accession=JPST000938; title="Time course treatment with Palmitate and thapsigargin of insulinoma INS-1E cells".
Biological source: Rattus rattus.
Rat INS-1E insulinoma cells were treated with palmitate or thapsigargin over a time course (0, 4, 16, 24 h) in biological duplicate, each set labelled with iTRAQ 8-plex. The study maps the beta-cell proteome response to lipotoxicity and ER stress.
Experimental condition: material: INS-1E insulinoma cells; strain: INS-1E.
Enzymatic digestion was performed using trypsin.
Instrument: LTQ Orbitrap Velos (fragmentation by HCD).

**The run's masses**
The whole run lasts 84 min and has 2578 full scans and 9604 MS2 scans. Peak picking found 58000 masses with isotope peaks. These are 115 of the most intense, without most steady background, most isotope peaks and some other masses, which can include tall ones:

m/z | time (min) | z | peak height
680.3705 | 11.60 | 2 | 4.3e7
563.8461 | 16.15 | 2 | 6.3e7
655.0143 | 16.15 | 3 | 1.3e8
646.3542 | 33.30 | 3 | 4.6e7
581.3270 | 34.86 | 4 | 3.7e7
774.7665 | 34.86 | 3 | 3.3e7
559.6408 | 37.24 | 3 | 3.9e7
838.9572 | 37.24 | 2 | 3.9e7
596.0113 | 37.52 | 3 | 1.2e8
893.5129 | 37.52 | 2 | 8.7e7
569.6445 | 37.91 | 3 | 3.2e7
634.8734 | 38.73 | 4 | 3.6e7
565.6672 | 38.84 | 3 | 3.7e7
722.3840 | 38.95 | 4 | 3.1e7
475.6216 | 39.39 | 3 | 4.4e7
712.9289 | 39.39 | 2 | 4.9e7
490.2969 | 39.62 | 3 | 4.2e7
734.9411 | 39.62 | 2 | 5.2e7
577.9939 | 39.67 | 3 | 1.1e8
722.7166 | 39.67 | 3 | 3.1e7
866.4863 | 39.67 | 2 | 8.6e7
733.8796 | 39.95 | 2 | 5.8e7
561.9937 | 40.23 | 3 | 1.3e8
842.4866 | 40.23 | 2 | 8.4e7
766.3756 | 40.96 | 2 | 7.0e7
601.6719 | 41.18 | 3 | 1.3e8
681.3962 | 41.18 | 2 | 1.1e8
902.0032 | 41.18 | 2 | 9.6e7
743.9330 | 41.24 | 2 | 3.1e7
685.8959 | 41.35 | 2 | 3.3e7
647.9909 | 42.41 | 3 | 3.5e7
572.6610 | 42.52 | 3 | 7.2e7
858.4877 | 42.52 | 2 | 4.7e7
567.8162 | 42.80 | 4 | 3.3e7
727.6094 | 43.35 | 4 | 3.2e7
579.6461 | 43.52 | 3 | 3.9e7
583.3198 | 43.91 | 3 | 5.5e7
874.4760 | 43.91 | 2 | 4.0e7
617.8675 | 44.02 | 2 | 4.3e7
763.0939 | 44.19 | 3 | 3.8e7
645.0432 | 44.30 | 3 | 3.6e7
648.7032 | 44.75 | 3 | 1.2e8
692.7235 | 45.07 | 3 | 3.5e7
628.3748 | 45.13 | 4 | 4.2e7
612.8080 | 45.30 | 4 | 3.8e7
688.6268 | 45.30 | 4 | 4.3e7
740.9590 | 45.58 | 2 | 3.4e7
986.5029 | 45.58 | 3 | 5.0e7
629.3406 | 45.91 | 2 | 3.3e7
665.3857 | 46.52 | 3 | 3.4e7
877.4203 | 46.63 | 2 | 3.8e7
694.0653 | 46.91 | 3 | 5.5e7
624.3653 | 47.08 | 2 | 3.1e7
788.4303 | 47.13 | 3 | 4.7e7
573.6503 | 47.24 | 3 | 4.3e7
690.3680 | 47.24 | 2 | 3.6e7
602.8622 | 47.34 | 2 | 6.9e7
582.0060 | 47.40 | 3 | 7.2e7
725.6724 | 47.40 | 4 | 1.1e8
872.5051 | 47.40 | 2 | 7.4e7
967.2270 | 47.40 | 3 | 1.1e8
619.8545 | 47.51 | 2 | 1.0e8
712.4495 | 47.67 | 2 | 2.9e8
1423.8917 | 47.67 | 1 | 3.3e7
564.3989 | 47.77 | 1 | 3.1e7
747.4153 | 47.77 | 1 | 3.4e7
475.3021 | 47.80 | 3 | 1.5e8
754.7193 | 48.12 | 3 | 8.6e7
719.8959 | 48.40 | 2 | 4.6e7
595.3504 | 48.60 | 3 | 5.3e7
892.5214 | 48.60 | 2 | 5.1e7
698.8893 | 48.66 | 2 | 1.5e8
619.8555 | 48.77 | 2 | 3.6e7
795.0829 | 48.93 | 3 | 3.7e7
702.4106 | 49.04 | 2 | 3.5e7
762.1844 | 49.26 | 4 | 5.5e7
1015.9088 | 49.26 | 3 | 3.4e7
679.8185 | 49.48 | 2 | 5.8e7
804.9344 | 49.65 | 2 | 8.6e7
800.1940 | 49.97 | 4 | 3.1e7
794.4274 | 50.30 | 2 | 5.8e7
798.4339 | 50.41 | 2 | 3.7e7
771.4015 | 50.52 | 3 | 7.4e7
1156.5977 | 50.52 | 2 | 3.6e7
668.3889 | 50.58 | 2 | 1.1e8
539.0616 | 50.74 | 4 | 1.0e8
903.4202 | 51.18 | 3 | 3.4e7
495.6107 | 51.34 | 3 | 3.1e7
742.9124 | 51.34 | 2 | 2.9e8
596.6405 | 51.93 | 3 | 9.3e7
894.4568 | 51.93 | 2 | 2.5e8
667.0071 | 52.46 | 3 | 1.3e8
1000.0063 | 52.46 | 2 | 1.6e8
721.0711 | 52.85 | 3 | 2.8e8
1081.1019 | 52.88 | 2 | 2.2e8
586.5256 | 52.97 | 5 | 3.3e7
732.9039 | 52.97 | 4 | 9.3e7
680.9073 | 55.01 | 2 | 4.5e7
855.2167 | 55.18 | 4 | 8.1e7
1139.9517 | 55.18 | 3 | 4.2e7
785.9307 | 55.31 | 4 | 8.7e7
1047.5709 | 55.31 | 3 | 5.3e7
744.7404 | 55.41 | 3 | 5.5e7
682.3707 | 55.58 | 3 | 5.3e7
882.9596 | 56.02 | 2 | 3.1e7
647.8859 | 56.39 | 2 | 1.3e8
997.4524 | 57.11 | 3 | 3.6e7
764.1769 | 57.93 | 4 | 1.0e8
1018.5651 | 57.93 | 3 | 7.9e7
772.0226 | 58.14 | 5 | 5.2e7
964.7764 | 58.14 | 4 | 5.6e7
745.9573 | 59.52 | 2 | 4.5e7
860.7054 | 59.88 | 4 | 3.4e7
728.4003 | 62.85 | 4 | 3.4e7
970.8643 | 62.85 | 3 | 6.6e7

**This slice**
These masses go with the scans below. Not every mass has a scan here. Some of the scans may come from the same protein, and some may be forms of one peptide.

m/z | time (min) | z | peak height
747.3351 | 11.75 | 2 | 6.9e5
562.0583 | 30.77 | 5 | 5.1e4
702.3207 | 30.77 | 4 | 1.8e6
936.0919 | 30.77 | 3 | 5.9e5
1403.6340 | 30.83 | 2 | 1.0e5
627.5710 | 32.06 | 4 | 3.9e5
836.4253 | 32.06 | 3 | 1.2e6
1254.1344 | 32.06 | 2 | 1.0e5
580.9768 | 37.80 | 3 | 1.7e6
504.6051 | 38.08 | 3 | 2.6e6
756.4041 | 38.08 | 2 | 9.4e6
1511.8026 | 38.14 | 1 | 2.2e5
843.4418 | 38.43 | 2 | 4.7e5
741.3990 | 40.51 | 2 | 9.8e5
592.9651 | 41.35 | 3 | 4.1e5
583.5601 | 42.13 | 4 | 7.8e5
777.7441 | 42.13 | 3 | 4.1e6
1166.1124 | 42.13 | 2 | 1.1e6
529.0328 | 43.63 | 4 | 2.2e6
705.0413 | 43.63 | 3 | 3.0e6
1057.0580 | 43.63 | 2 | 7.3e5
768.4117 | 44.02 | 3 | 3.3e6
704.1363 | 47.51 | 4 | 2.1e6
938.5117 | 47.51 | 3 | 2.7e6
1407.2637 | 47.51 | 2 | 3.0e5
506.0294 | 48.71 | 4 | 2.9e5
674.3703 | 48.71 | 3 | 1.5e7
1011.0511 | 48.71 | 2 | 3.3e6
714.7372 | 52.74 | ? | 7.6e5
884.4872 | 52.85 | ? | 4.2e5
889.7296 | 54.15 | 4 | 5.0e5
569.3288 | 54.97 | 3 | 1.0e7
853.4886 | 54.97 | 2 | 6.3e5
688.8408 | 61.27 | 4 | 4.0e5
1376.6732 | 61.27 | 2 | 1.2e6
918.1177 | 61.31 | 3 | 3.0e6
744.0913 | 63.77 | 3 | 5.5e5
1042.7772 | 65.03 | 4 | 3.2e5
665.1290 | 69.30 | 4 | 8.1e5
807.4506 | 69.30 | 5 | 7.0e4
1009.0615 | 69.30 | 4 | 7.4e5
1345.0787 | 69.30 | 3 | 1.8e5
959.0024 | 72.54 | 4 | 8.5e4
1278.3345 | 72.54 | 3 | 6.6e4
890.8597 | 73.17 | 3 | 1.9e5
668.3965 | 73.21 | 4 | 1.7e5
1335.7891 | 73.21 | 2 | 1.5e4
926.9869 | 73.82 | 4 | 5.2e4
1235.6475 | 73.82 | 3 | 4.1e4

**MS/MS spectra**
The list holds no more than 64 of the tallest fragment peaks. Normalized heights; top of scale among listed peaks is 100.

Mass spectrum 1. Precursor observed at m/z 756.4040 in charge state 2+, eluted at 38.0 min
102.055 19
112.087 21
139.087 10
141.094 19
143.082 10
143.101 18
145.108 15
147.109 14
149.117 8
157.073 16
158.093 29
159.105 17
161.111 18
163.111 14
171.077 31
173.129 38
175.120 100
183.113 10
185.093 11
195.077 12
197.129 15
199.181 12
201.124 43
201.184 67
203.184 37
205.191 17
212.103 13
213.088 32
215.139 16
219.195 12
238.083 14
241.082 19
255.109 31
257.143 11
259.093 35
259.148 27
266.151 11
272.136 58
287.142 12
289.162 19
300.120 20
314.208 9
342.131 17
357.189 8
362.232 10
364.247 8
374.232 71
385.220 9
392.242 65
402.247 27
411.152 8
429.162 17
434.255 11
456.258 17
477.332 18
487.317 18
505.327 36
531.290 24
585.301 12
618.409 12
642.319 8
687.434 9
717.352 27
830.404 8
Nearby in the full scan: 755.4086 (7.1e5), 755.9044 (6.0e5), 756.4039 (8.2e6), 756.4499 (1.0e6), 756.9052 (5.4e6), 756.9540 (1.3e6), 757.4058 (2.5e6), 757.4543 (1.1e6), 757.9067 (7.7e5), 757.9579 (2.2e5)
Sequence: [+304.2054]-SLISM[+15.9949]EEINR (almost certain)
Fragment assignments:
mz,ion
175.120,y1 +R
289.162,y2 +N
402.247,y3 +I
531.290,y4 +E
392.242,b1 +[+304.2054]-S
505.327,b2 +L
618.409,b3 +I
158.093,y1-NH3
272.136,y2-NH3
385.220,y3-NH3
642.319,y5-H2O
830.404,y7-CH4SO
487.317,b2-H2O
687.434,b4-H2O
364.247,a1
477.332,a2
314.208,internal LIS
102.055,imm. E
112.087,imm. R-NH3

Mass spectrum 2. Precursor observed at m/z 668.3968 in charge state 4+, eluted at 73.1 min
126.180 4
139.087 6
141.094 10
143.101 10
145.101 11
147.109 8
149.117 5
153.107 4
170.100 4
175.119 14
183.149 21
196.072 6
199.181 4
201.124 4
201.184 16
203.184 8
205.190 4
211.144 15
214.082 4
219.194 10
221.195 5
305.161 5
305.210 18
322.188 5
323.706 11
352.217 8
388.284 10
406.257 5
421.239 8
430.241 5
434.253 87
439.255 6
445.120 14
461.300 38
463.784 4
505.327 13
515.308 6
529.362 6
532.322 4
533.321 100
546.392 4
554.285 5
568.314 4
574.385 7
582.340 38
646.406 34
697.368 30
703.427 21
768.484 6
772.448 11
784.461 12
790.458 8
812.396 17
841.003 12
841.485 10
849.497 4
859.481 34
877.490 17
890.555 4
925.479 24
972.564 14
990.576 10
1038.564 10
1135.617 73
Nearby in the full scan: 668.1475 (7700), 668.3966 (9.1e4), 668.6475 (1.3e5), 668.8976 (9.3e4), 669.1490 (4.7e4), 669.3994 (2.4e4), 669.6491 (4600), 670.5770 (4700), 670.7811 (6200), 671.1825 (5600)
Sequence: [+304.2054]-EVLGSSLIK[+304.2054]PLLDDFLFR (almost certain)
Fragment assignments:
mz,ion
175.119,y1 +R
322.188,y2 +F
582.340,y4 +FL
697.368,y5 +D
812.396,y6 +D
925.479,y7 +L
1038.564,y8 +L
1135.617,y9 +P
568.314,y9(2+)
784.461,y10(2+) +K[+304.2054]
841.003,y11(2+) +I
434.253,b1 +[+304.2054]-E
533.321,b2 +V
646.406,b3 +L
703.427,b4 +G
790.458,b5 +S
877.490,b6 +S
990.576,b7 +L
768.484,b9(2+) +IK[+304.2054]
305.161,y2-NH3
515.308,b2-H2O
772.448,b5-H2O
859.481,b6-H2O
972.564,b7-H2O
406.257,a1
505.327,a2
849.497,a6
183.149,internal PL-CO
201.124,internal SL
211.144,internal PL
439.255,internal PLLD
546.392,internal IK[+304.2054]
554.285,internal PLLDD
305.210,intact tag

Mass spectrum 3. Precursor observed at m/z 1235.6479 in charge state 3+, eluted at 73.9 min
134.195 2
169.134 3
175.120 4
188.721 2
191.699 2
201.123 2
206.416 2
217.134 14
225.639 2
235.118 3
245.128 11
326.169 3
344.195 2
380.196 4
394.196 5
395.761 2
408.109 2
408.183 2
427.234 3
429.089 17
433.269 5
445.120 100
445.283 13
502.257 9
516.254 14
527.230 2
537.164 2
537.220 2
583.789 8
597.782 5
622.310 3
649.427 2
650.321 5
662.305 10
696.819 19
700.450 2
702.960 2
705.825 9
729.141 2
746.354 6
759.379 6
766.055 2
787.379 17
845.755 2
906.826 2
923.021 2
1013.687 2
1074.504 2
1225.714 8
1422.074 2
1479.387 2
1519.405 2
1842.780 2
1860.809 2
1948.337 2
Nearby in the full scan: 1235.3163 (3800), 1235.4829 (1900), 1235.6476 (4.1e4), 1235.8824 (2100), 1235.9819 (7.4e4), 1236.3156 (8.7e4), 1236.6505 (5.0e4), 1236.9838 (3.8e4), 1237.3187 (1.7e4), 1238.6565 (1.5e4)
Sequence: [+304.2054]-QGC[+57.0215]HPFYESVIANPFVTEVPVESLAEVLLR (highly likely)
Fragment assignments:
mz,ion
175.120,y1 +R
1225.714,y11
433.269,b1 +[+304.2054]-Q
650.321,b3 +GC[+57.0215]
787.379,b4 +H
394.196,b4(2+)
516.254,b6(2+) +PF
597.782,b7(2+) +Y
662.305,b8(2+) +E
705.825,b9(2+) +S
696.819,b9-H2O(2+)
746.354,b10-H2O(2+)
759.379,a4
326.169,internal EVP
344.195,internal PFV

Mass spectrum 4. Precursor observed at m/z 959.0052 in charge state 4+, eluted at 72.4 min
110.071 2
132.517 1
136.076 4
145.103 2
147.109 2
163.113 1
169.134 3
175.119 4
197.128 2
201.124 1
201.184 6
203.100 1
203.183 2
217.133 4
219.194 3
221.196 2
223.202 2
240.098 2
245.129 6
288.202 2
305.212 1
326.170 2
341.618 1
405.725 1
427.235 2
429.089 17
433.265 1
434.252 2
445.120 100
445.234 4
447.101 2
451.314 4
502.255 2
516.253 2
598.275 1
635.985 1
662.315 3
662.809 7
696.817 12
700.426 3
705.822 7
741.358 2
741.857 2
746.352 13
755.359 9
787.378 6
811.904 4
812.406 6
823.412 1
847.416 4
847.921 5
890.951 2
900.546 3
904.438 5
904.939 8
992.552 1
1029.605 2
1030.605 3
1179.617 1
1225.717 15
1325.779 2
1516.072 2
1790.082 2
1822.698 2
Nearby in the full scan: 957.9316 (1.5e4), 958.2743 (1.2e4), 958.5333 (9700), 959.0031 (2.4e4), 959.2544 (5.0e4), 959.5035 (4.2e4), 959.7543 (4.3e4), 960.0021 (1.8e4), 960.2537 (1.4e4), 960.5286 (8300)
Sequence: [+304.2054]-QGC[+57.0215]HPFYESVIANPFVTEQVPVESLAEVLLR (almost certain)
Fragment assignments:
mz,ion
175.119,y1 +R
288.202,y2 +L
700.426,y6
900.546,y8 +SL
1029.605,y9 +E
1225.717,y11 +PV
433.265,b1 +[+304.2054]-Q
787.378,b4 +GC[+57.0215]H
516.253,b6(2+) +PF
662.315,b8(2+) +YE
705.822,b9(2+) +S
755.359,b10(2+) +V
811.904,b11(2+) +I
847.416,b12(2+) +A
904.438,b13(2+) +N
696.817,b9-H2O(2+)
746.352,b10-H2O(2+)
326.170,internal PVE
110.071,imm. H
136.076,imm. Y
305.212,intact tag
812.406,b11(2+) isotope
847.921,b12(2+) isotope
904.939,b13(2+) isotope

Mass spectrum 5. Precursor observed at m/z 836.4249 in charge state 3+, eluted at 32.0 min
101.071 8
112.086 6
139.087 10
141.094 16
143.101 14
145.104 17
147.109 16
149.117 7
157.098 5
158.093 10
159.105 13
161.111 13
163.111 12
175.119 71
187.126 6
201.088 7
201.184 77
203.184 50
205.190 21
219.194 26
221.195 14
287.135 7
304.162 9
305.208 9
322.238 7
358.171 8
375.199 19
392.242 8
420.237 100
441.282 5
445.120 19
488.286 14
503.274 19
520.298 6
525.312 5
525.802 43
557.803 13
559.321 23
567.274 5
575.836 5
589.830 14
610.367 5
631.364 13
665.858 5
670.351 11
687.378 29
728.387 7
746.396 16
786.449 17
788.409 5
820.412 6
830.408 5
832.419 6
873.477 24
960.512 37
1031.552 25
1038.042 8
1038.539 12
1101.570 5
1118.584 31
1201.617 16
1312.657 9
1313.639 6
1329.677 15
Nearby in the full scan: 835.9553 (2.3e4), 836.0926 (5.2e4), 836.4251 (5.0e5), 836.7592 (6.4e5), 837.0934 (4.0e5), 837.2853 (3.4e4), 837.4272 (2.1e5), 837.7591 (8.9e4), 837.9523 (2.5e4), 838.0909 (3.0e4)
Sequence: [+304.2054]-DM[+15.9949]K[+304.2054]DQM[+15.9949]SASSVQALAER (almost certain)
Fragment assignments:
mz,ion
175.119,y1 +R
304.162,y2 +E
375.199,y3 +A
488.286,y4 +L
559.321,y5 +A
687.378,y6 +Q
786.449,y7 +V
873.477,y8 +S
960.512,y9 +S
1031.552,y10 +A
1118.584,y11 +S
420.237,b1 +[+304.2054]-D
567.274,b2 +M[+15.9949]
557.803,b4(2+) +K[+304.2054]D
158.093,y1-NH3
287.135,y2-NH3
358.171,y3-NH3
670.351,y6-NH3
1201.617,y12-CH4SO
1329.677,y13-CH4SO
503.274,b2-CH4SO
392.242,a1
201.088,internal AE
101.071,imm. Q
112.086,imm. R-NH3
305.208,intact tag

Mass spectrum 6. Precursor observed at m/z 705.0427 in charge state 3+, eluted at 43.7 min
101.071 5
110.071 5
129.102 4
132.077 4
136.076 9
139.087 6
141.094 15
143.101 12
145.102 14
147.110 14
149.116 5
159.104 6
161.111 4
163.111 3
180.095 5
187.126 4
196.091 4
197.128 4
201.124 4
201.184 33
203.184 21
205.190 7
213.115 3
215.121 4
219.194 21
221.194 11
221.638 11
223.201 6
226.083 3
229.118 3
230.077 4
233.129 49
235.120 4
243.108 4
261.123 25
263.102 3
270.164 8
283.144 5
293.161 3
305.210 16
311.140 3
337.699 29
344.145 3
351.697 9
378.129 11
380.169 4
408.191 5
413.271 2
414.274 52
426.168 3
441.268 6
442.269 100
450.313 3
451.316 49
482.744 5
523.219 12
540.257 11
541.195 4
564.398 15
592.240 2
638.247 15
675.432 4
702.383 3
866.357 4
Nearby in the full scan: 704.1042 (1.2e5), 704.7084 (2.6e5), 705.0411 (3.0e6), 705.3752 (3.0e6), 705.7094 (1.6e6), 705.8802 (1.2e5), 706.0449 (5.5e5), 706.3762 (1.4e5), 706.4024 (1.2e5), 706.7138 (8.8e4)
Sequence: [+304.2054]-HPYFDDLDNQIK[+304.2054] (almost certain)
Fragment assignments:
mz,ion
451.316,y1 +K[+304.2054]
564.398,y2 +I
442.269,b1 +[+304.2054]-H
221.638,b1(2+)
270.164,b2(2+) +P
702.383,b3 +Y
351.697,b3(2+)
482.744,b5(2+) +FD
540.257,b6(2+) +D
675.432,y3-NH3
414.274,a1
344.145,internal DDL
378.129,internal FDD
408.191,internal PYF
426.168,internal YFD
523.219,internal PYFD
541.195,internal YFDD
638.247,internal PYFDD
101.071,imm. Q
110.071,imm. H
136.076,imm. Y
305.210,intact tag

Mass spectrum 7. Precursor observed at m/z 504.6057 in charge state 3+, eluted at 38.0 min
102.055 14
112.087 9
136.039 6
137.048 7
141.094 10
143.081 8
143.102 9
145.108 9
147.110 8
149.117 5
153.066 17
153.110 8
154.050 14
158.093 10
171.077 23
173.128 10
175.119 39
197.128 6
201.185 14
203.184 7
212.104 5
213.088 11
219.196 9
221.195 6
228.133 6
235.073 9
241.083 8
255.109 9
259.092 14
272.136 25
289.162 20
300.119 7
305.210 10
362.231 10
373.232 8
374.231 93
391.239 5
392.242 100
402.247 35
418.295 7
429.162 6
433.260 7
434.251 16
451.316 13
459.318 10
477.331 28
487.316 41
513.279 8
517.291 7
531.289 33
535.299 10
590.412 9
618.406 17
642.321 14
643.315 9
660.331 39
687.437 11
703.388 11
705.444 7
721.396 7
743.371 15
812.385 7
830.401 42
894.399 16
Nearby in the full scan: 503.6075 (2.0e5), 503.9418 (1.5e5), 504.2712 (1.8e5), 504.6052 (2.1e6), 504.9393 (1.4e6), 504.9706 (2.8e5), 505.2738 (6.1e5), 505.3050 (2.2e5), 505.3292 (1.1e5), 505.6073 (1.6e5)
The same neutral mass as scan 1, at another charge and at about the same time. The peaks in common include that scan's b1, y1, y2, y3 and y4.
Sequence: [+304.2054]-SLISM[+15.9949]EEINR (almost certain)
Fragment assignments:
mz,ion
175.119,y1 +R
289.162,y2 +N
402.247,y3 +I
531.289,y4 +E
660.331,y5 +E
894.399,y7 +SM[+15.9949]
392.242,b1 +[+304.2054]-S
705.444,b4 +LIS
158.093,y1-NH3
272.136,y2-NH3
513.279,y4-H2O
642.321,y5-H2O
743.371,y6-CH4SO
830.401,y7-CH4SO
487.316,b2-H2O
687.437,b4-H2O
477.331,a2
590.412,a3
228.133,internal IN
235.073,internal SM[+15.9949]
241.083,internal EE-H2O
259.092,internal EE
102.055,imm. E
112.087,imm. R-NH3
305.210,intact tag
643.315,y5-H2O isotope

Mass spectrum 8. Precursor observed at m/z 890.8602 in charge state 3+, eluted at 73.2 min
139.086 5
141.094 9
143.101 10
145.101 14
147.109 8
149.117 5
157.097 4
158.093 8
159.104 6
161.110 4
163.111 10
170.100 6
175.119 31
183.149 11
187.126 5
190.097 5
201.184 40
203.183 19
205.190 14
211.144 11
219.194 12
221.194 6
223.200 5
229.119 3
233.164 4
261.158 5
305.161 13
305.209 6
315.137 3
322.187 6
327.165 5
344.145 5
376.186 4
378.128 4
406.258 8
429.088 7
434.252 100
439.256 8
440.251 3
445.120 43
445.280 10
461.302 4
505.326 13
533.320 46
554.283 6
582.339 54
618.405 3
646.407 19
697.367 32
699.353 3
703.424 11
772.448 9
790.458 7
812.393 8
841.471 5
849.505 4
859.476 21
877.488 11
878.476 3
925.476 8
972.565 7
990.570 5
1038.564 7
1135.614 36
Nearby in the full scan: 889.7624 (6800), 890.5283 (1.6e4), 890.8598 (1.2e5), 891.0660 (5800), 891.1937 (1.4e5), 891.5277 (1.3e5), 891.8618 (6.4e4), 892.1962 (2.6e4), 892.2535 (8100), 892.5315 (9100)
Same neutral mass as scan 2, at another charge and at about the same time. Shared peaks include that scan's y1, y2, y4, y5, y6, y7, y8 and y9.
Sequence: [+304.2054]-EVLGSSLIK[+304.2054]PLLDDFLFR (almost certain)
Fragment assignments:
mz,ion
175.119,y1 +R
322.187,y2 +F
582.339,y4 +FL
697.367,y5 +D
812.393,y6 +D
925.476,y7 +L
1038.564,y8 +L
1135.614,y9 +P
434.252,b1 +[+304.2054]-E
533.320,b2 +V
646.407,b3 +L
703.424,b4 +G
790.458,b5 +S
877.488,b6 +S
990.570,b7 +L
158.093,y1-NH3
305.161,y2-NH3
772.448,b5-H2O
859.476,b6-H2O
972.565,b7-H2O
406.258,a1
505.326,a2
618.405,a3
849.505,a6
183.149,internal PL-CO
211.144,internal PL
229.119,internal LD
233.164,internal FL-CO
261.158,internal FL
344.145,internal LDD
376.186,internal DFL
378.128,internal DDF
439.256,internal PLLD
554.283,internal PLLDD
305.209,intact tag
440.251,internal PLLD isotope

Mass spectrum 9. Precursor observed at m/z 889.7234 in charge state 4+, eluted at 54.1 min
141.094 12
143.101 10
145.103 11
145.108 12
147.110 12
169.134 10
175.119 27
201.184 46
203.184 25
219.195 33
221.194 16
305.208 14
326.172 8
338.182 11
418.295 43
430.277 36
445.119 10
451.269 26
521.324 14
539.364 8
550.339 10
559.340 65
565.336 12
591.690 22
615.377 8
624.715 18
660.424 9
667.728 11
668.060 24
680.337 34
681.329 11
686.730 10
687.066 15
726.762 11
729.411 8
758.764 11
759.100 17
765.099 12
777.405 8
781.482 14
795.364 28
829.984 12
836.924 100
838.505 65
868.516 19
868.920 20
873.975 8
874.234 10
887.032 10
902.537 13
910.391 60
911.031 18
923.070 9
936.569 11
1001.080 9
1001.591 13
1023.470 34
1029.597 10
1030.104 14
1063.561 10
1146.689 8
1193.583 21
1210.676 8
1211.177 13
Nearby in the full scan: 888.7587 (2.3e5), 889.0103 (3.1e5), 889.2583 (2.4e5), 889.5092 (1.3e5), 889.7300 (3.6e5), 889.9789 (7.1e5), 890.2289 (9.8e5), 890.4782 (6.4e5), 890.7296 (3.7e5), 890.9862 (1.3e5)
Sequence: [+304.2054]-RQLAELNK[+304.2054]NPVEGFSAGLIDDNDLYR (highly likely)
Fragment assignments:
mz,ion
175.119,y1 +R
338.182,y2 +Y
451.269,y3 +L
680.337,y5 +ND
795.364,y6 +D
910.391,y7 +D
1023.470,y8 +I
1193.583,y10 +GL
902.537,b5
565.336,b7(2+) +LN
781.482,b8(2+) +K[+304.2054]
521.324,b8(3+)
838.505,b9(2+) +N
559.340,b9(3+)
887.032,b10(2+) +P
591.690,b10(3+)
936.569,b11(2+) +V
624.715,b11(3+)
1001.080,b12(2+) +E
667.728,b12(3+)
1029.597,b13(2+) +G
686.730,b13(3+)
1210.676,b17(2+)
829.984,b9-NH3(2+)
326.172,internal PVE
305.208,intact tag
668.060,b12(3+) isotope
681.329,y5 isotope
687.066,b13(3+) isotope
1001.591,b12(2+) isotope
1030.104,b13(2+) isotope
1211.177,b17(2+) isotope

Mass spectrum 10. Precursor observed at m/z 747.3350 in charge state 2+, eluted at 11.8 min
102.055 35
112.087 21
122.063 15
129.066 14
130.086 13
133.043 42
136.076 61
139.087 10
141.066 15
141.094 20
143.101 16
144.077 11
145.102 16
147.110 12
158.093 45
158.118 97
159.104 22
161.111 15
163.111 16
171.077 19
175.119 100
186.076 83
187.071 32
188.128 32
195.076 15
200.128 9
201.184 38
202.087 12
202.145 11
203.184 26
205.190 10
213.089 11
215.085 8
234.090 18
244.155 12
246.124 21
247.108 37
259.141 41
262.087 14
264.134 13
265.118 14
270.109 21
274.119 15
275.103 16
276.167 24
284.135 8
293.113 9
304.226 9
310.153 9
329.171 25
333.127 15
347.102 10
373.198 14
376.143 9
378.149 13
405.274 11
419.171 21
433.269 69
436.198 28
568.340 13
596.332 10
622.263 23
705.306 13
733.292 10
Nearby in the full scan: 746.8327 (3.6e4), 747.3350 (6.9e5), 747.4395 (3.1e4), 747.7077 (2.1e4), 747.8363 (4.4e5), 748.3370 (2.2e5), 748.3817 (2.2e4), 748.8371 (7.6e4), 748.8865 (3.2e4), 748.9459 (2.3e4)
Sequence: [+304.2054]-QYEM[+15.9949]GEC[+57.0215]TR (almost certain)
Fragment assignments:
mz,ion
175.119,y1 +R
276.167,y2 +T
436.198,y3 +C[+57.0215]
622.263,y5 +GE
433.269,b1 +[+304.2054]-Q
596.332,b2 +Y
158.093,y1-NH3
259.141,y2-NH3
419.171,y3-NH3
274.119,y4-H2O(2+)
705.306,y6-CH4SO
376.143,y6-H2O(2+)
405.274,a1
568.340,a2
347.102,internal GEC[+57.0215]
102.055,imm. E
112.087,imm. R-NH3
133.043,imm. C(cam)
136.076,imm. Y

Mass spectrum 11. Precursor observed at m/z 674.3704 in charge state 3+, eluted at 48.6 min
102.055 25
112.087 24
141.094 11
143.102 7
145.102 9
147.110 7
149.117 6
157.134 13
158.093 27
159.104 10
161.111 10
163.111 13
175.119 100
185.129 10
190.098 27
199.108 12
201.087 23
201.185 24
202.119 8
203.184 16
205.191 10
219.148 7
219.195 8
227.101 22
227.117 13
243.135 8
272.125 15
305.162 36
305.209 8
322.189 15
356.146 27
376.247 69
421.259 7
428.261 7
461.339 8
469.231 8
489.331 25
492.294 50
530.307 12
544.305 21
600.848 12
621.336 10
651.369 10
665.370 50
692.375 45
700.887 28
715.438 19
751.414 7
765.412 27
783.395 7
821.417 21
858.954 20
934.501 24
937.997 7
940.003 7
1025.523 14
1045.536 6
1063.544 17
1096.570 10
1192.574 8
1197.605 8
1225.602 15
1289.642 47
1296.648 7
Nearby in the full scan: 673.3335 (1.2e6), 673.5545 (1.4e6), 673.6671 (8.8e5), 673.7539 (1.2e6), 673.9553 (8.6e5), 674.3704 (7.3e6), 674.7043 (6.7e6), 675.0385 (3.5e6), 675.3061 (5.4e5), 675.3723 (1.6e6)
Sequence: [+304.2054]-ALSRPEELEAEAVFR (almost certain)
Fragment assignments:
mz,ion
175.119,y1 +R
322.189,y2 +F
421.259,y3 +V
492.294,y4 +A
621.336,y5 +E
692.375,y6 +A
821.417,y7 +E
934.501,y8 +L
1063.544,y9 +E
1192.574,y10 +E
1289.642,y11 +P
376.247,b1 +[+304.2054]-A
489.331,b2 +L
544.305,b7(2+)
600.848,b8(2+) +L
665.370,b9(2+) +E
700.887,b10(2+) +A
765.412,b11(2+) +E
158.093,y1-NH3
305.162,y2-NH3
1045.536,y9-H2O
715.438,b4-NH3
461.339,a2
199.108,internal PE-CO
201.087,internal EA
227.101,internal PE
243.135,internal EL
272.125,internal AEA
356.146,internal PEE
469.231,internal PEEL
102.055,imm. E
112.087,imm. R-NH3
305.209,intact tag

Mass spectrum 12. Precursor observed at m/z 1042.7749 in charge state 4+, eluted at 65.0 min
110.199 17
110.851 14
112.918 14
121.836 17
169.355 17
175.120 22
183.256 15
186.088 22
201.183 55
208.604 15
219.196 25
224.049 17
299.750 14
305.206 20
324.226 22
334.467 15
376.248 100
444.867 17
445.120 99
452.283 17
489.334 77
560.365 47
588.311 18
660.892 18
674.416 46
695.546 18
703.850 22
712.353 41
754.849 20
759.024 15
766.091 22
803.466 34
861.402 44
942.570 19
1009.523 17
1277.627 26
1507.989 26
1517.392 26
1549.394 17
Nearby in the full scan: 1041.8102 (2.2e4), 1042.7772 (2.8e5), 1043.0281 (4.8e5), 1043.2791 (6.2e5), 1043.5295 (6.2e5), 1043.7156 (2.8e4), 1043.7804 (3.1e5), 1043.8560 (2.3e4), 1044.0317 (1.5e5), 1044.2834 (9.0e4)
Sequence: no reliable match

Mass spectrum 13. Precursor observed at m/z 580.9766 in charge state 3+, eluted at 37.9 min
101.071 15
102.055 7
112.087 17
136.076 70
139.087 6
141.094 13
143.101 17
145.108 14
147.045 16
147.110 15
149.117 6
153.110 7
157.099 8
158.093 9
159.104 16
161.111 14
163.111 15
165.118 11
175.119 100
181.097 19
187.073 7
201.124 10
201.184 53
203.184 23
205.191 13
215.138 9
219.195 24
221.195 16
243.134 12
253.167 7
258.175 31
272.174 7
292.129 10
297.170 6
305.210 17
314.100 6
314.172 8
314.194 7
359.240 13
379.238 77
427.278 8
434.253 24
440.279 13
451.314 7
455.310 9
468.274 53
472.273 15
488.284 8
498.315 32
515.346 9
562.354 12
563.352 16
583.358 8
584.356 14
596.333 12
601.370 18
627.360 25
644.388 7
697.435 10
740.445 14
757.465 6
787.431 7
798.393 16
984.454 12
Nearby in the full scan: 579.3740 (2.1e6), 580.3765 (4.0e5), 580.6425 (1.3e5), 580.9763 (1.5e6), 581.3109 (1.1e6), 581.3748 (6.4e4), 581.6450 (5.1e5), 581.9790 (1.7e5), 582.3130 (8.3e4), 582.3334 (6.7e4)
Sequence: [+304.2054]-YQSDADLEALRR (almost certain)
Fragment assignments:
mz,ion
175.119,y1 +R
515.346,y4 +ALR
258.175,y4(2+)
644.388,y5 +E
757.465,y6 +L
379.238,y6(2+)
472.273,y8(2+) +AD
468.274,b1 +[+304.2054]-Y
596.333,b2 +Q
798.393,b4 +SD
984.454,b6 +AD
158.093,y1-NH3
314.194,y2-NH3
427.278,y3-NH3
498.315,y4-NH3
627.360,y5-NH3
740.445,y6-NH3
440.279,a1
187.073,internal DA
215.138,internal LE-CO
243.134,internal LE
314.172,internal LEA
101.071,imm. Q
102.055,imm. E
112.087,imm. R-NH3
136.076,imm. Y
305.210,intact tag

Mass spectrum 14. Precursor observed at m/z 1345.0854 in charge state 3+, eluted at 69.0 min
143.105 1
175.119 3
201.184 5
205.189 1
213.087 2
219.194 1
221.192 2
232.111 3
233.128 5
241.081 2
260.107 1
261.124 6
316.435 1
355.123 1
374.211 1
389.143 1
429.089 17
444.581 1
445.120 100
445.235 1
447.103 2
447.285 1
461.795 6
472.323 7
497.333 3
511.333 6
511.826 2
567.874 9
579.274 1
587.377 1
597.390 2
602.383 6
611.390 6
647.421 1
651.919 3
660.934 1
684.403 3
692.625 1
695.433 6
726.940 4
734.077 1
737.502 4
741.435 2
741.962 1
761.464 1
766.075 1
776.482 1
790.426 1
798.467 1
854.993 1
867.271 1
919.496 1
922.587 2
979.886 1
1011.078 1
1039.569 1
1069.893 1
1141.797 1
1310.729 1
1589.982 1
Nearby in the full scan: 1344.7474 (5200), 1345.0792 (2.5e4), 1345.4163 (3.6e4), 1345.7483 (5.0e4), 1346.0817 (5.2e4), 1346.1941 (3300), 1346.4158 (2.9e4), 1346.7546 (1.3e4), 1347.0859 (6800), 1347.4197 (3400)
Sequence: [+304.2054]-K[+304.2054]GQVLSVC[+57.0215]VEEENIIPYITNVLQNPDLALR (highly likely)
Fragment assignments:
mz,ion
175.119,y1 +R
472.323,y4 +LAL
684.403,y6 +PD
1039.569,y9 +LQN
737.502,b1 +[+304.2054]-K[+304.2054]
922.587,b3 +GQ
461.795,b3(2+)
511.333,b4(2+) +V
567.874,b5(2+) +L
611.390,b6(2+) +S
660.934,b7(2+) +V
854.993,b10(2+) +C[+57.0215]VE
602.383,b6-H2O(2+)
651.919,b7-H2O(2+)
374.211,internal IPY
389.143,internal C[+57.0215]VE
511.826,b4(2+) isotope

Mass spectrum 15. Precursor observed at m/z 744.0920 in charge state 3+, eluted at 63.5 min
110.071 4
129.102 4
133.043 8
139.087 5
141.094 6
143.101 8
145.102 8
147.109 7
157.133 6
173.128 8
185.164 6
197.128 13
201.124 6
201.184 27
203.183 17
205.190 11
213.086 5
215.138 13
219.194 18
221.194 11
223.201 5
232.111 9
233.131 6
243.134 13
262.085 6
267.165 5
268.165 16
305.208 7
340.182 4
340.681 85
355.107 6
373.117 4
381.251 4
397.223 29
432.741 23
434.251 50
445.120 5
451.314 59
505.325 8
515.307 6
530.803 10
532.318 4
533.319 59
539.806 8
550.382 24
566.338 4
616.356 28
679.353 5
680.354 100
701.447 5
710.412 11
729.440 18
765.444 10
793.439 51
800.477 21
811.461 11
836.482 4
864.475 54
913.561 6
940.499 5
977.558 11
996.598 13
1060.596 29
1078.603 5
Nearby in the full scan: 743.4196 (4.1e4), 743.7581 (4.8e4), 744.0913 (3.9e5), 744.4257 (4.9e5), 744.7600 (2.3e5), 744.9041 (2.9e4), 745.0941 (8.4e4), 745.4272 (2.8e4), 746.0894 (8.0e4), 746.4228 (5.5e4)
Sequence: [+304.2054]-EVM[+15.9949]LALTVLETC[+57.0215]VK[+304.2054] (almost certain)
Fragment assignments:
mz,ion
451.314,y1 +K[+304.2054]
550.382,y2 +V
710.412,y3 +C[+57.0215]
811.461,y4 +T
940.499,y5 +E
434.251,b1 +[+304.2054]-E
533.319,b2 +V
680.354,b3 +M[+15.9949]
793.439,b4 +L
864.475,b5 +A
977.558,b6 +L
1078.603,b7 +T
515.307,b2-H2O
616.356,b3-CH4SO
729.440,b4-CH4SO
800.477,b5-CH4SO
913.561,b6-CH4SO
1060.596,b7-H2O
505.325,a2
765.444,a4
836.482,a5
173.128,internal TV-CO
197.128,internal LT-H2O
201.124,internal TV
215.138,internal LT
243.134,internal LE
262.085,internal TC[+57.0215]
133.043,imm. C(cam)
305.208,intact tag

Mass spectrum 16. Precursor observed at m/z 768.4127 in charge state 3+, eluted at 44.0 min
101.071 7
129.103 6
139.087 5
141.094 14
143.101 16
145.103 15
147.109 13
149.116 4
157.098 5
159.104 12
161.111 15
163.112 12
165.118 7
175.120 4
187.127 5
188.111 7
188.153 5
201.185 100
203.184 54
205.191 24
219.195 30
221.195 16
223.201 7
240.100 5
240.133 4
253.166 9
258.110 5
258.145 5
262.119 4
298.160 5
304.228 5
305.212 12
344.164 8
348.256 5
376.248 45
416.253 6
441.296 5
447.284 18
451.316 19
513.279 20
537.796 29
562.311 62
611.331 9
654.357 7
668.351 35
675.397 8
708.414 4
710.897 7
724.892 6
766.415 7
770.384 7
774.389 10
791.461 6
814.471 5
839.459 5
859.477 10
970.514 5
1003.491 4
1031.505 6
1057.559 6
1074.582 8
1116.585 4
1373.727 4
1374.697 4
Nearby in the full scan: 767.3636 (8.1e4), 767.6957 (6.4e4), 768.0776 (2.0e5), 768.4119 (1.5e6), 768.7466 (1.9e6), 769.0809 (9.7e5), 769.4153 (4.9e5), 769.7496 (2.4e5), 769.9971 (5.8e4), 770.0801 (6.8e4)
Sequence: [+304.2054]-AADLRQDFNLM[+15.9949]EQK[+304.2054] (almost certain)
Fragment assignments:
mz,ion
451.316,y1 +K[+304.2054]
708.414,y3 +EQ
376.248,b1 +[+304.2054]-A
447.284,b2 +A
562.311,b3 +D
675.397,b4 +L
416.253,b5(2+) +R
1074.582,b7 +QD
537.796,b7(2+)
611.331,b8(2+) +F
668.351,b9(2+) +N
724.892,b10(2+) +L
791.461,y4-CH4SO
814.471,b5-NH3
1057.559,b7-NH3
348.256,a1
513.279,internal DLRQ
101.071,imm. Q
305.212,intact tag

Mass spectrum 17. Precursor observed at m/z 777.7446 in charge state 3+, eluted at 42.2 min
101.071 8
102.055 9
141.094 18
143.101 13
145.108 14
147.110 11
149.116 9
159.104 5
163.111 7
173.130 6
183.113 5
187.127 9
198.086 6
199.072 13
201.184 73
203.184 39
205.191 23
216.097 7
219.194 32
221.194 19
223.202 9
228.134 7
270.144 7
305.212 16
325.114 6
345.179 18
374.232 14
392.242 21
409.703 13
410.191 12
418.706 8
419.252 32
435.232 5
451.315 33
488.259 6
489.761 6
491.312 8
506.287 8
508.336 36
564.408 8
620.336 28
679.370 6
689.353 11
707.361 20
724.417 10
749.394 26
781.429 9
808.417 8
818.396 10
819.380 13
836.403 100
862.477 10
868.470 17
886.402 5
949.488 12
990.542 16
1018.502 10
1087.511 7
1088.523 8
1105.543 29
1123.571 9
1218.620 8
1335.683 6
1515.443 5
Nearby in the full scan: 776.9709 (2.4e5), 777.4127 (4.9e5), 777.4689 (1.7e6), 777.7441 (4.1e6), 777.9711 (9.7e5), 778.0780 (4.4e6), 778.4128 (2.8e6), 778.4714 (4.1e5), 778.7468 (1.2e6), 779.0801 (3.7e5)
Sequence: [+304.2054]-NSNSEISSIVQSGSEGK[+304.2054] (almost certain)
Fragment assignments:
mz,ion
451.315,y1 +K[+304.2054]
508.336,y2 +G
724.417,y4 +SE
781.429,y5 +G
868.470,y6 +S
419.252,b1 +[+304.2054]-N
506.287,b2 +S
620.336,b3 +N
707.361,b4 +S
836.403,b5 +E
949.488,b6 +I
1123.571,b8 +SS
1335.683,b10 +IV
491.312,y2-NH3
489.761,y7-H2O(2+)
689.353,b4-H2O
818.396,b5-H2O
819.380,b5-NH3
1018.502,b7-H2O
1105.543,b8-H2O
1218.620,b9-H2O
679.370,a4
808.417,a5
198.086,internal QS-H2O
216.097,internal QS
228.134,internal VQ
101.071,imm. Q
102.055,imm. E
305.212,intact tag

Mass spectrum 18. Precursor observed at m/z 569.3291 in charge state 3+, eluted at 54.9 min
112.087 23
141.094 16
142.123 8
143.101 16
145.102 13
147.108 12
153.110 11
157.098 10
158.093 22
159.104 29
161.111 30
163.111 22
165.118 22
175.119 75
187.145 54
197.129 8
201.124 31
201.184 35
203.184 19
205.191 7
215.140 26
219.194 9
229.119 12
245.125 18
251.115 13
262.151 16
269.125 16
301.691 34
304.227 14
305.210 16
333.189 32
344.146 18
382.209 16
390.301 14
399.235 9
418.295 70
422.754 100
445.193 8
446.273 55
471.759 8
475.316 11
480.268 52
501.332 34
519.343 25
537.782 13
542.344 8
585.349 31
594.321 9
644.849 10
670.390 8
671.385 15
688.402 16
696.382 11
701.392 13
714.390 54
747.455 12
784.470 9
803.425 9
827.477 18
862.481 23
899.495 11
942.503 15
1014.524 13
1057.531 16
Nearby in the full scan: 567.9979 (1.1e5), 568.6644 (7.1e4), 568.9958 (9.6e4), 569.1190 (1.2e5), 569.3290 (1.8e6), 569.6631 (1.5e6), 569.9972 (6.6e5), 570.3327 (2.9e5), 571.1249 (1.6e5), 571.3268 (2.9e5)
Sequence: [+304.2054]-LTLDDIERLASR (almost certain)
Fragment assignments:
mz,ion
175.119,y1 +R
262.151,y2 +S
333.189,y3 +A
446.273,y4 +L
301.691,y5(2+) +R
422.754,y7(2+) +IE
480.268,y8(2+) +D
537.782,y9(2+) +D
594.321,y10(2+) +L
644.849,y11(2+) +T
418.295,b1 +[+304.2054]-L
519.343,b2 +T
747.455,b4 +LD
862.481,b5 +D
158.093,y1-NH3
245.125,y2-NH3
585.349,y5-NH3
714.390,y6-NH3
827.477,y7-NH3
942.503,y8-NH3
471.759,y8-NH3(2+)
1057.531,y9-NH3
501.332,b2-H2O
390.301,a1
187.145,internal TL-CO
197.129,internal TL-H2O
201.124,internal LD-CO
215.140,internal TL
229.119,internal LD
344.146,internal LDD
399.235,internal IER
445.193,internal TLDD
112.087,imm. R-NH3
305.210,intact tag

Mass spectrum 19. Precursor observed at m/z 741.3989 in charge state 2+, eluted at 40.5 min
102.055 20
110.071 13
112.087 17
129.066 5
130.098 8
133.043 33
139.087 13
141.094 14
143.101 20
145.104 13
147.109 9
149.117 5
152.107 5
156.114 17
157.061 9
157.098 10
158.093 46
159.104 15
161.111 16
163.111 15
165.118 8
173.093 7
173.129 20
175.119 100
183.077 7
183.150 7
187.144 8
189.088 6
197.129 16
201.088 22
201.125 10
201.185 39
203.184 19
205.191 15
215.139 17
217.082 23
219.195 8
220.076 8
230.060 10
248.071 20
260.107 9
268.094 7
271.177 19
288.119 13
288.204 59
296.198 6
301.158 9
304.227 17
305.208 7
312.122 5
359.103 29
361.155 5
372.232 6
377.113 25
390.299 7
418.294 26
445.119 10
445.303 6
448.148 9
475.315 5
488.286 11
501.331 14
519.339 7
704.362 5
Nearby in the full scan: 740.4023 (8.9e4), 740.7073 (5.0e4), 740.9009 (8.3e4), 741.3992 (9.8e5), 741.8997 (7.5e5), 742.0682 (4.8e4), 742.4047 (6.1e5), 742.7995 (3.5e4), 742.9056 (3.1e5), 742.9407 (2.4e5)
Sequence: [+304.2054]-LTVC[+57.0215]SEAELR (almost certain)
Fragment assignments:
mz,ion
175.119,y1 +R
288.204,y2 +L
488.286,y4 +AE
704.362,y6 +SE
418.294,b1 +[+304.2054]-L
519.339,b2 +T
158.093,y1-NH3
271.177,y2-NH3
501.331,b2-H2O
390.299,a1
288.119,internal SEA
359.103,internal C[+57.0215]SE-H2O
361.155,internal TVC[+57.0215]
377.113,internal C[+57.0215]SE
448.148,internal C[+57.0215]SEA
102.055,imm. E
112.087,imm. R-NH3
133.043,imm. C(cam)
305.208,intact tag

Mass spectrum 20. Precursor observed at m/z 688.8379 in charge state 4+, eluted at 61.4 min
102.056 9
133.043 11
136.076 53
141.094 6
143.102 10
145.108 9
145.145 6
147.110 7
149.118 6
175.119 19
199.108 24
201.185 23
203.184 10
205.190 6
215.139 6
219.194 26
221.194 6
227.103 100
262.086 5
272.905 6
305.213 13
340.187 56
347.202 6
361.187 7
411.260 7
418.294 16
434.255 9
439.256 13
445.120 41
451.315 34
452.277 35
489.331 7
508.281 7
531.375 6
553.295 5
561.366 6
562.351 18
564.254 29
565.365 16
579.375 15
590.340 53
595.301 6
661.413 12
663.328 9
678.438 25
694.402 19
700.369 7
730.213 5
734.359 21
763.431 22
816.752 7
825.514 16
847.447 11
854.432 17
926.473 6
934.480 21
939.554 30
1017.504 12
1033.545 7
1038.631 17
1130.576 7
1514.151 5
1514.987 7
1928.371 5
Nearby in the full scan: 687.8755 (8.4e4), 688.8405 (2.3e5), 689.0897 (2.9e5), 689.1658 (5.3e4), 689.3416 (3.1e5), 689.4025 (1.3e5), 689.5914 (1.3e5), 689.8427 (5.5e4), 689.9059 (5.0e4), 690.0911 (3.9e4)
Sequence: [+304.2054]-FIEC[+57.0215]YIAEQNM[+15.9949]VSIAVGC[+57.0215]ATR (almost certain)
Fragment assignments:
mz,ion
175.119,y1 +R
347.202,y3 +AT
564.254,y5 +GC[+57.0215]
663.328,y6 +V
734.359,y7 +A
847.447,y8 +I
934.480,y9 +S
1033.545,y10 +V
452.277,b1 +[+304.2054]-F
565.365,b2 +I
694.402,b3 +E
854.432,b4 +C[+57.0215]
1017.504,b5 +Y
1130.576,b6 +I
508.281,y10-H2O(2+)
102.056,imm. E
133.043,imm. C(cam)
136.076,imm. Y
305.213,intact tag

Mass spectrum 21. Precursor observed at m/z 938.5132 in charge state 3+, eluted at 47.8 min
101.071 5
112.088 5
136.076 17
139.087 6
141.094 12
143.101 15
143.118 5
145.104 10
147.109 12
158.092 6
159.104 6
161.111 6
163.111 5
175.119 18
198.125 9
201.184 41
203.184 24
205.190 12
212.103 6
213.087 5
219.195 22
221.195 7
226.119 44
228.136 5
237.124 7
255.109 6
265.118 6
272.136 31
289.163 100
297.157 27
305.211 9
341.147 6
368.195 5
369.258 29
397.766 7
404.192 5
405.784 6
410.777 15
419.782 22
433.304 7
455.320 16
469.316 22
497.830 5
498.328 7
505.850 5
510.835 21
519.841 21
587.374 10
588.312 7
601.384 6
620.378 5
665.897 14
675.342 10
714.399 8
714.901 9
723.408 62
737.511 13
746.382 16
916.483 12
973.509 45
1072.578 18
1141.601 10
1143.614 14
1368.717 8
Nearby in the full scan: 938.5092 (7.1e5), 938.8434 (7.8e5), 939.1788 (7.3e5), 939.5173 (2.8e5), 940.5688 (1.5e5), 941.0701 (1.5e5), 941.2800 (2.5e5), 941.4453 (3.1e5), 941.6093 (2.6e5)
Sequence: [+304.2054]-K[+304.2054]TVTYEDPQAVGGLASALDNR (almost certain)
Fragment assignments:
mz,ion
175.119,y1 +R
289.163,y2 +N
404.192,y3 +D
588.312,y5 +AL
675.342,y6 +S
746.382,y7 +A
916.483,y9 +GL
973.509,y10 +G
1072.578,y11 +V
1143.614,y12 +A
1368.717,y14 +PQ
737.511,b1 +[+304.2054]-K[+304.2054]
369.258,b1(2+)
419.782,b2(2+) +T
469.316,b3(2+) +V
519.841,b4(2+) +T
601.384,b5(2+) +Y
665.897,b6(2+) +E
723.408,b7(2+) +D
158.092,y1-NH3
272.136,y2-NH3
410.777,b2-H2O(2+)
510.835,b4-H2O(2+)
714.399,b7-H2O(2+)
714.901,b7-NH3(2+)
198.125,internal PQ-CO
213.087,internal DP
226.119,internal PQ
228.136,internal AVG
237.124,internal TY-CO
265.118,internal TY
297.157,internal PQA
341.147,internal DPQ
101.071,imm. Q
112.088,imm. R-NH3
136.076,imm. Y
305.211,intact tag

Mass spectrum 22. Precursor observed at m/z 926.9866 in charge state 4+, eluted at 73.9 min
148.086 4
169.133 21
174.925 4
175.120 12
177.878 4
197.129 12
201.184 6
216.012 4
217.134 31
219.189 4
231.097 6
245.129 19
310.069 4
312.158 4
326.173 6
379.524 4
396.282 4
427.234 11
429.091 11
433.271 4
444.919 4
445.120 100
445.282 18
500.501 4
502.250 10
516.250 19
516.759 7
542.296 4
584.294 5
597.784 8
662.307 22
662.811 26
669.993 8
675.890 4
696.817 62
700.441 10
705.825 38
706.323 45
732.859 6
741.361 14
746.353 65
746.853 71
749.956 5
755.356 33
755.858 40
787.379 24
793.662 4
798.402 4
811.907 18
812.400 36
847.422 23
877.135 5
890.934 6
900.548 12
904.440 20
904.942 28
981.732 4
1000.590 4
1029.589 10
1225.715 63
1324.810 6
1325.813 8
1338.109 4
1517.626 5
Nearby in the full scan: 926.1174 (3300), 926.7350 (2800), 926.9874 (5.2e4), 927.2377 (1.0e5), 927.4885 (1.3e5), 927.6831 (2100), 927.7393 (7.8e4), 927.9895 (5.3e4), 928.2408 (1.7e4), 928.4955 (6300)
Same neutral mass as scan 3, in a different charge state and at about the same time. Shared peaks include that scan's b1, b4, b6(2+), b7(2+), b8(2+), b9(2+), y1 and y11.
Sequence: [+304.2054]-QGC[+57.0215]HPFYESVIANPFVTEVPVESLAEVLLR (almost certain)
Fragment assignments:
mz,ion
175.120,y1 +R
700.441,y6
900.548,y8 +SL
1029.589,y9 +E
1225.715,y11 +PV
1324.810,y12 +V
433.271,b1 +[+304.2054]-Q
787.379,b4 +GC[+57.0215]H
516.250,b6(2+) +PF
597.784,b7(2+) +Y
662.307,b8(2+) +E
705.825,b9(2+) +S
755.356,b10(2+) +V
811.907,b11(2+) +I
847.422,b12(2+) +A
904.440,b13(2+) +N
696.817,b9-H2O(2+)
746.353,b10-H2O(2+)
746.853,b10-NH3(2+)
169.133,internal VP-CO
197.129,internal VP
217.134,internal PF-CO
231.097,internal TE
245.129,internal PF
326.173,internal EVP
516.759,b6(2+) isotope
662.811,b8(2+) isotope
706.323,b9(2+) isotope
755.858,b10(2+) isotope
904.942,b13(2+) isotope
1325.813,y12 isotope

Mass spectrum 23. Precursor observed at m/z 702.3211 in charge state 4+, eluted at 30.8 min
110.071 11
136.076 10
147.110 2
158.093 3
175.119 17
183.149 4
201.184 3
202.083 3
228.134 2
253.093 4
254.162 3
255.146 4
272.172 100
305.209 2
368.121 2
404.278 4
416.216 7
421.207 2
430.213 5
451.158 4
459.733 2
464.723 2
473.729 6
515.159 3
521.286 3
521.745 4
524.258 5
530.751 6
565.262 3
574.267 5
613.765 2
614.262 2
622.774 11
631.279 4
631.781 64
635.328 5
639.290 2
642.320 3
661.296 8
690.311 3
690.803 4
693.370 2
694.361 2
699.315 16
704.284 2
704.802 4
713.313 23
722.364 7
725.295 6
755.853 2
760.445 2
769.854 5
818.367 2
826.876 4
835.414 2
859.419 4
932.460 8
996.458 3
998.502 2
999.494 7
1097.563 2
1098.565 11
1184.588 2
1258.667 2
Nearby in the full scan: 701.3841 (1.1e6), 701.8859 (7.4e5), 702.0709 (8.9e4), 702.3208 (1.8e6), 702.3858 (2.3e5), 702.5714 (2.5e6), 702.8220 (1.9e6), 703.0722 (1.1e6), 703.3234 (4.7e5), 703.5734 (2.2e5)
Sequence: [+304.2054]-SENSHSNSDYINASPIM[+15.9949]DHDPR (almost certain)
Fragment assignments:
mz,ion
175.119,y1 +R
272.172,y2 +P
524.258,y4 +HD
639.290,y5 +D
996.458,y8 +PIM[+15.9949]
521.286,b2 +[+304.2054]-SE
635.328,b3 +N
722.364,b4 +S
859.419,b5 +H
430.213,b5(2+)
473.729,b6(2+) +S
530.751,b7(2+) +N
574.267,b8(2+) +S
631.781,b9(2+) +D
713.313,b10(2+) +Y
769.854,b11(2+) +I
826.876,b12(2+) +N
158.093,y1-NH3
254.162,y2-H2O
255.146,y2-NH3
835.414,y7-CH4SO
932.460,y8-CH4SO
421.207,b5-H2O(2+)
464.723,b6-H2O(2+)
521.745,b7-H2O(2+)
565.262,b8-H2O(2+)
622.774,b9-H2O(2+)
704.802,b10-NH3(2+)
818.367,b12-NH3(2+)
694.361,a4
202.083,internal NS
228.134,internal IN
253.093,internal DH
368.121,internal DHD
515.159,internal M[+15.9949]DHD
725.295,internal PIM[+15.9949]DHD
110.071,imm. H
136.076,imm. Y
305.209,intact tag

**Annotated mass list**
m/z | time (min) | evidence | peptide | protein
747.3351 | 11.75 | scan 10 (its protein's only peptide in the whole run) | [+304.2054]-QYEM[+15.9949]GEC[+57.0215]TR | U2af1l4 (rests on one peptide)
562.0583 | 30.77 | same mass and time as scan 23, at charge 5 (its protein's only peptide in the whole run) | [+304.2054]-SENSHSNSDYINASPIM[+15.9949]DHDPR | Ptprn2 (rests on one peptide)
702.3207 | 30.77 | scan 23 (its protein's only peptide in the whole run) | [+304.2054]-SENSHSNSDYINASPIM[+15.9949]DHDPR | Ptprn2 (rests on one peptide)
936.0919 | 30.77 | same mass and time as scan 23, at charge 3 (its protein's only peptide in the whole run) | [+304.2054]-SENSHSNSDYINASPIM[+15.9949]DHDPR | Ptprn2 (rests on one peptide)
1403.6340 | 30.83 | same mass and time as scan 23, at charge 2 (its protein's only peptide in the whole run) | [+304.2054]-SENSHSNSDYINASPIM[+15.9949]DHDPR | Ptprn2 (rests on one peptide)
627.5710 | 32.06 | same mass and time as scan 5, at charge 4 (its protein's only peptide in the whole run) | [+304.2054]-DM[+15.9949]K[+304.2054]DQM[+15.9949]SASSVQALAER | Stx6 (rests on one peptide)
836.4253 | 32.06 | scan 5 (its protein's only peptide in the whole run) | [+304.2054]-DM[+15.9949]K[+304.2054]DQM[+15.9949]SASSVQALAER | Stx6 (rests on one peptide)
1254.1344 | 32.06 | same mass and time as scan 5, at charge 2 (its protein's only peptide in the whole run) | [+304.2054]-DM[+15.9949]K[+304.2054]DQM[+15.9949]SASSVQALAER | Stx6 (rests on one peptide)
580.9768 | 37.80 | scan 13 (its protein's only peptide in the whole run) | [+304.2054]-YQSDADLEALRR | Ppp1r13b (rests on one peptide)
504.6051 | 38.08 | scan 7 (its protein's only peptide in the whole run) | [+304.2054]-SLISM[+15.9949]EEINR | Tsnax (rests on one peptide)
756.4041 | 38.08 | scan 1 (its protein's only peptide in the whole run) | [+304.2054]-SLISM[+15.9949]EEINR | Tsnax (rests on one peptide)
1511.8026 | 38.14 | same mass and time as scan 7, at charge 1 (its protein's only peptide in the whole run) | [+304.2054]-SLISM[+15.9949]EEINR | Tsnax (rests on one peptide)
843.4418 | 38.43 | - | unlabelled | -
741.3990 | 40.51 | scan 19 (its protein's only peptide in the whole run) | [+304.2054]-LTVC[+57.0215]SEAELR | Pcm1 (rests on one peptide)
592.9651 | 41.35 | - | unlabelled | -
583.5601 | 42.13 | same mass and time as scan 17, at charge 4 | [+304.2054]-NSNSEISSIVQSGSEGK[+304.2054] | Ranbp2
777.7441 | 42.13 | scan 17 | [+304.2054]-NSNSEISSIVQSGSEGK[+304.2054] | Ranbp2
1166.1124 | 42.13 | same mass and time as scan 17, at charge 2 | [+304.2054]-NSNSEISSIVQSGSEGK[+304.2054] | Ranbp2
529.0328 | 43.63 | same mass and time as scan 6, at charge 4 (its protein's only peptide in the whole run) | [+304.2054]-HPYFDDLDNQIK[+304.2054] | Cdk1 (rests on one peptide)
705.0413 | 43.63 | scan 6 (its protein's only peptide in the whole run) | [+304.2054]-HPYFDDLDNQIK[+304.2054] | Cdk1 (rests on one peptide)
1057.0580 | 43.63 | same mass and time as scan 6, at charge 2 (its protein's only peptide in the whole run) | [+304.2054]-HPYFDDLDNQIK[+304.2054] | Cdk1 (rests on one peptide)
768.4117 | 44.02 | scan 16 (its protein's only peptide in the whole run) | [+304.2054]-AADLRQDFNLM[+15.9949]EQK[+304.2054] | Add2 (rests on one peptide)
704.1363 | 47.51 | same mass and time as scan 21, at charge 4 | [+304.2054]-K[+304.2054]TVTYEDPQAVGGLASALDNR | Tom1l2
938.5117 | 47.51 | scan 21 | [+304.2054]-K[+304.2054]TVTYEDPQAVGGLASALDNR | Tom1l2
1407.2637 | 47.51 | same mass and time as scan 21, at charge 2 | [+304.2054]-K[+304.2054]TVTYEDPQAVGGLASALDNR | Tom1l2
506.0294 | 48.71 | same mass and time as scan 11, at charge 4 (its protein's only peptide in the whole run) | [+304.2054]-ALSRPEELEAEAVFR | Crmp1 (rests on one peptide)
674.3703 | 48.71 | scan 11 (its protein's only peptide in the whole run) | [+304.2054]-ALSRPEELEAEAVFR | Crmp1 (rests on one peptide)
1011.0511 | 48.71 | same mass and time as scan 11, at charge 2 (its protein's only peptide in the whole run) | [+304.2054]-ALSRPEELEAEAVFR | Crmp1 (rests on one peptide)
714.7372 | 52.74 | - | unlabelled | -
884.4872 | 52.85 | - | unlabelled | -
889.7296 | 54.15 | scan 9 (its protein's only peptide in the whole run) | [+304.2054]-RQLAELNK[+304.2054]NPVEGFSAGLIDDNDLYR | Ube2g1 (rests on one peptide)
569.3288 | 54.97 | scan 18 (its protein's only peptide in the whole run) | [+304.2054]-LTLDDIERLASR | Ubl4a (rests on one peptide)
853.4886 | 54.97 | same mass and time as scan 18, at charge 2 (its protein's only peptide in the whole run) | [+304.2054]-LTLDDIERLASR | Ubl4a (rests on one peptide)
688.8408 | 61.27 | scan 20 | [+304.2054]-FIEC[+57.0215]YIAEQNM[+15.9949]VSIAVGC[+57.0215]ATR | Tkt
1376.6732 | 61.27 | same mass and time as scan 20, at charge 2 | [+304.2054]-FIEC[+57.0215]YIAEQNM[+15.9949]VSIAVGC[+57.0215]ATR | Tkt
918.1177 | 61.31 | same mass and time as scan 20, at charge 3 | [+304.2054]-FIEC[+57.0215]YIAEQNM[+15.9949]VSIAVGC[+57.0215]ATR | Tkt
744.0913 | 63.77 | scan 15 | [+304.2054]-EVM[+15.9949]LALTVLETC[+57.0215]VK[+304.2054] | Tom1l2
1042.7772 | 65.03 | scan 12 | unlabelled | -
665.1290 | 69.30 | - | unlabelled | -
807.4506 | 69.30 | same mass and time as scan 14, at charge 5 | [+304.2054]-K[+304.2054]GQVLSVC[+57.0215]VEEENIIPYITNVLQNPDLALR | Cltc
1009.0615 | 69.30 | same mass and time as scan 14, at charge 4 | [+304.2054]-K[+304.2054]GQVLSVC[+57.0215]VEEENIIPYITNVLQNPDLALR | Cltc
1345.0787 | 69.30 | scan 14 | [+304.2054]-K[+304.2054]GQVLSVC[+57.0215]VEEENIIPYITNVLQNPDLALR | Cltc
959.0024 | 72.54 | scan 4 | [+304.2054]-QGC[+57.0215]HPFYESVIANPFVTEQVPVESLAEVLLR | Nbas
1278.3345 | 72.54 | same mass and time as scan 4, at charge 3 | [+304.2054]-QGC[+57.0215]HPFYESVIANPFVTEQVPVESLAEVLLR | Nbas
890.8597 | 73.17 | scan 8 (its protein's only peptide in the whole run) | [+304.2054]-EVLGSSLIK[+304.2054]PLLDDFLFR | Usp24 (rests on one peptide)
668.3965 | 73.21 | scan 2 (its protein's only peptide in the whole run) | [+304.2054]-EVLGSSLIK[+304.2054]PLLDDFLFR | Usp24 (rests on one peptide)
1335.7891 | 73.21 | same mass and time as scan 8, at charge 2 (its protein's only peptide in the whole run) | [+304.2054]-EVLGSSLIK[+304.2054]PLLDDFLFR | Usp24 (rests on one peptide)
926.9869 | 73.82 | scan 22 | [+304.2054]-QGC[+57.0215]HPFYESVIANPFVTEVPVESLAEVLLR | a variant or close relative of Nbas
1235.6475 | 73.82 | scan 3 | [+304.2054]-QGC[+57.0215]HPFYESVIANPFVTEVPVESLAEVLLR | a variant or close relative of Nbas

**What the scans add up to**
- Scans 3, 4 and 22: 2 peptides of NBAS subunit of NRZ tethering complex (Nbas, F1M0U5, Rattus norvegicus) or of its close relatives.
- Scans 15 and 21: 2 peptides of Target of myb1 like 2 membrane trafficking protein (Tom1l2, A0A8I5ZP70, Rattus norvegicus). These scans cover residues 66-79 and 400-420 of its 528 residues.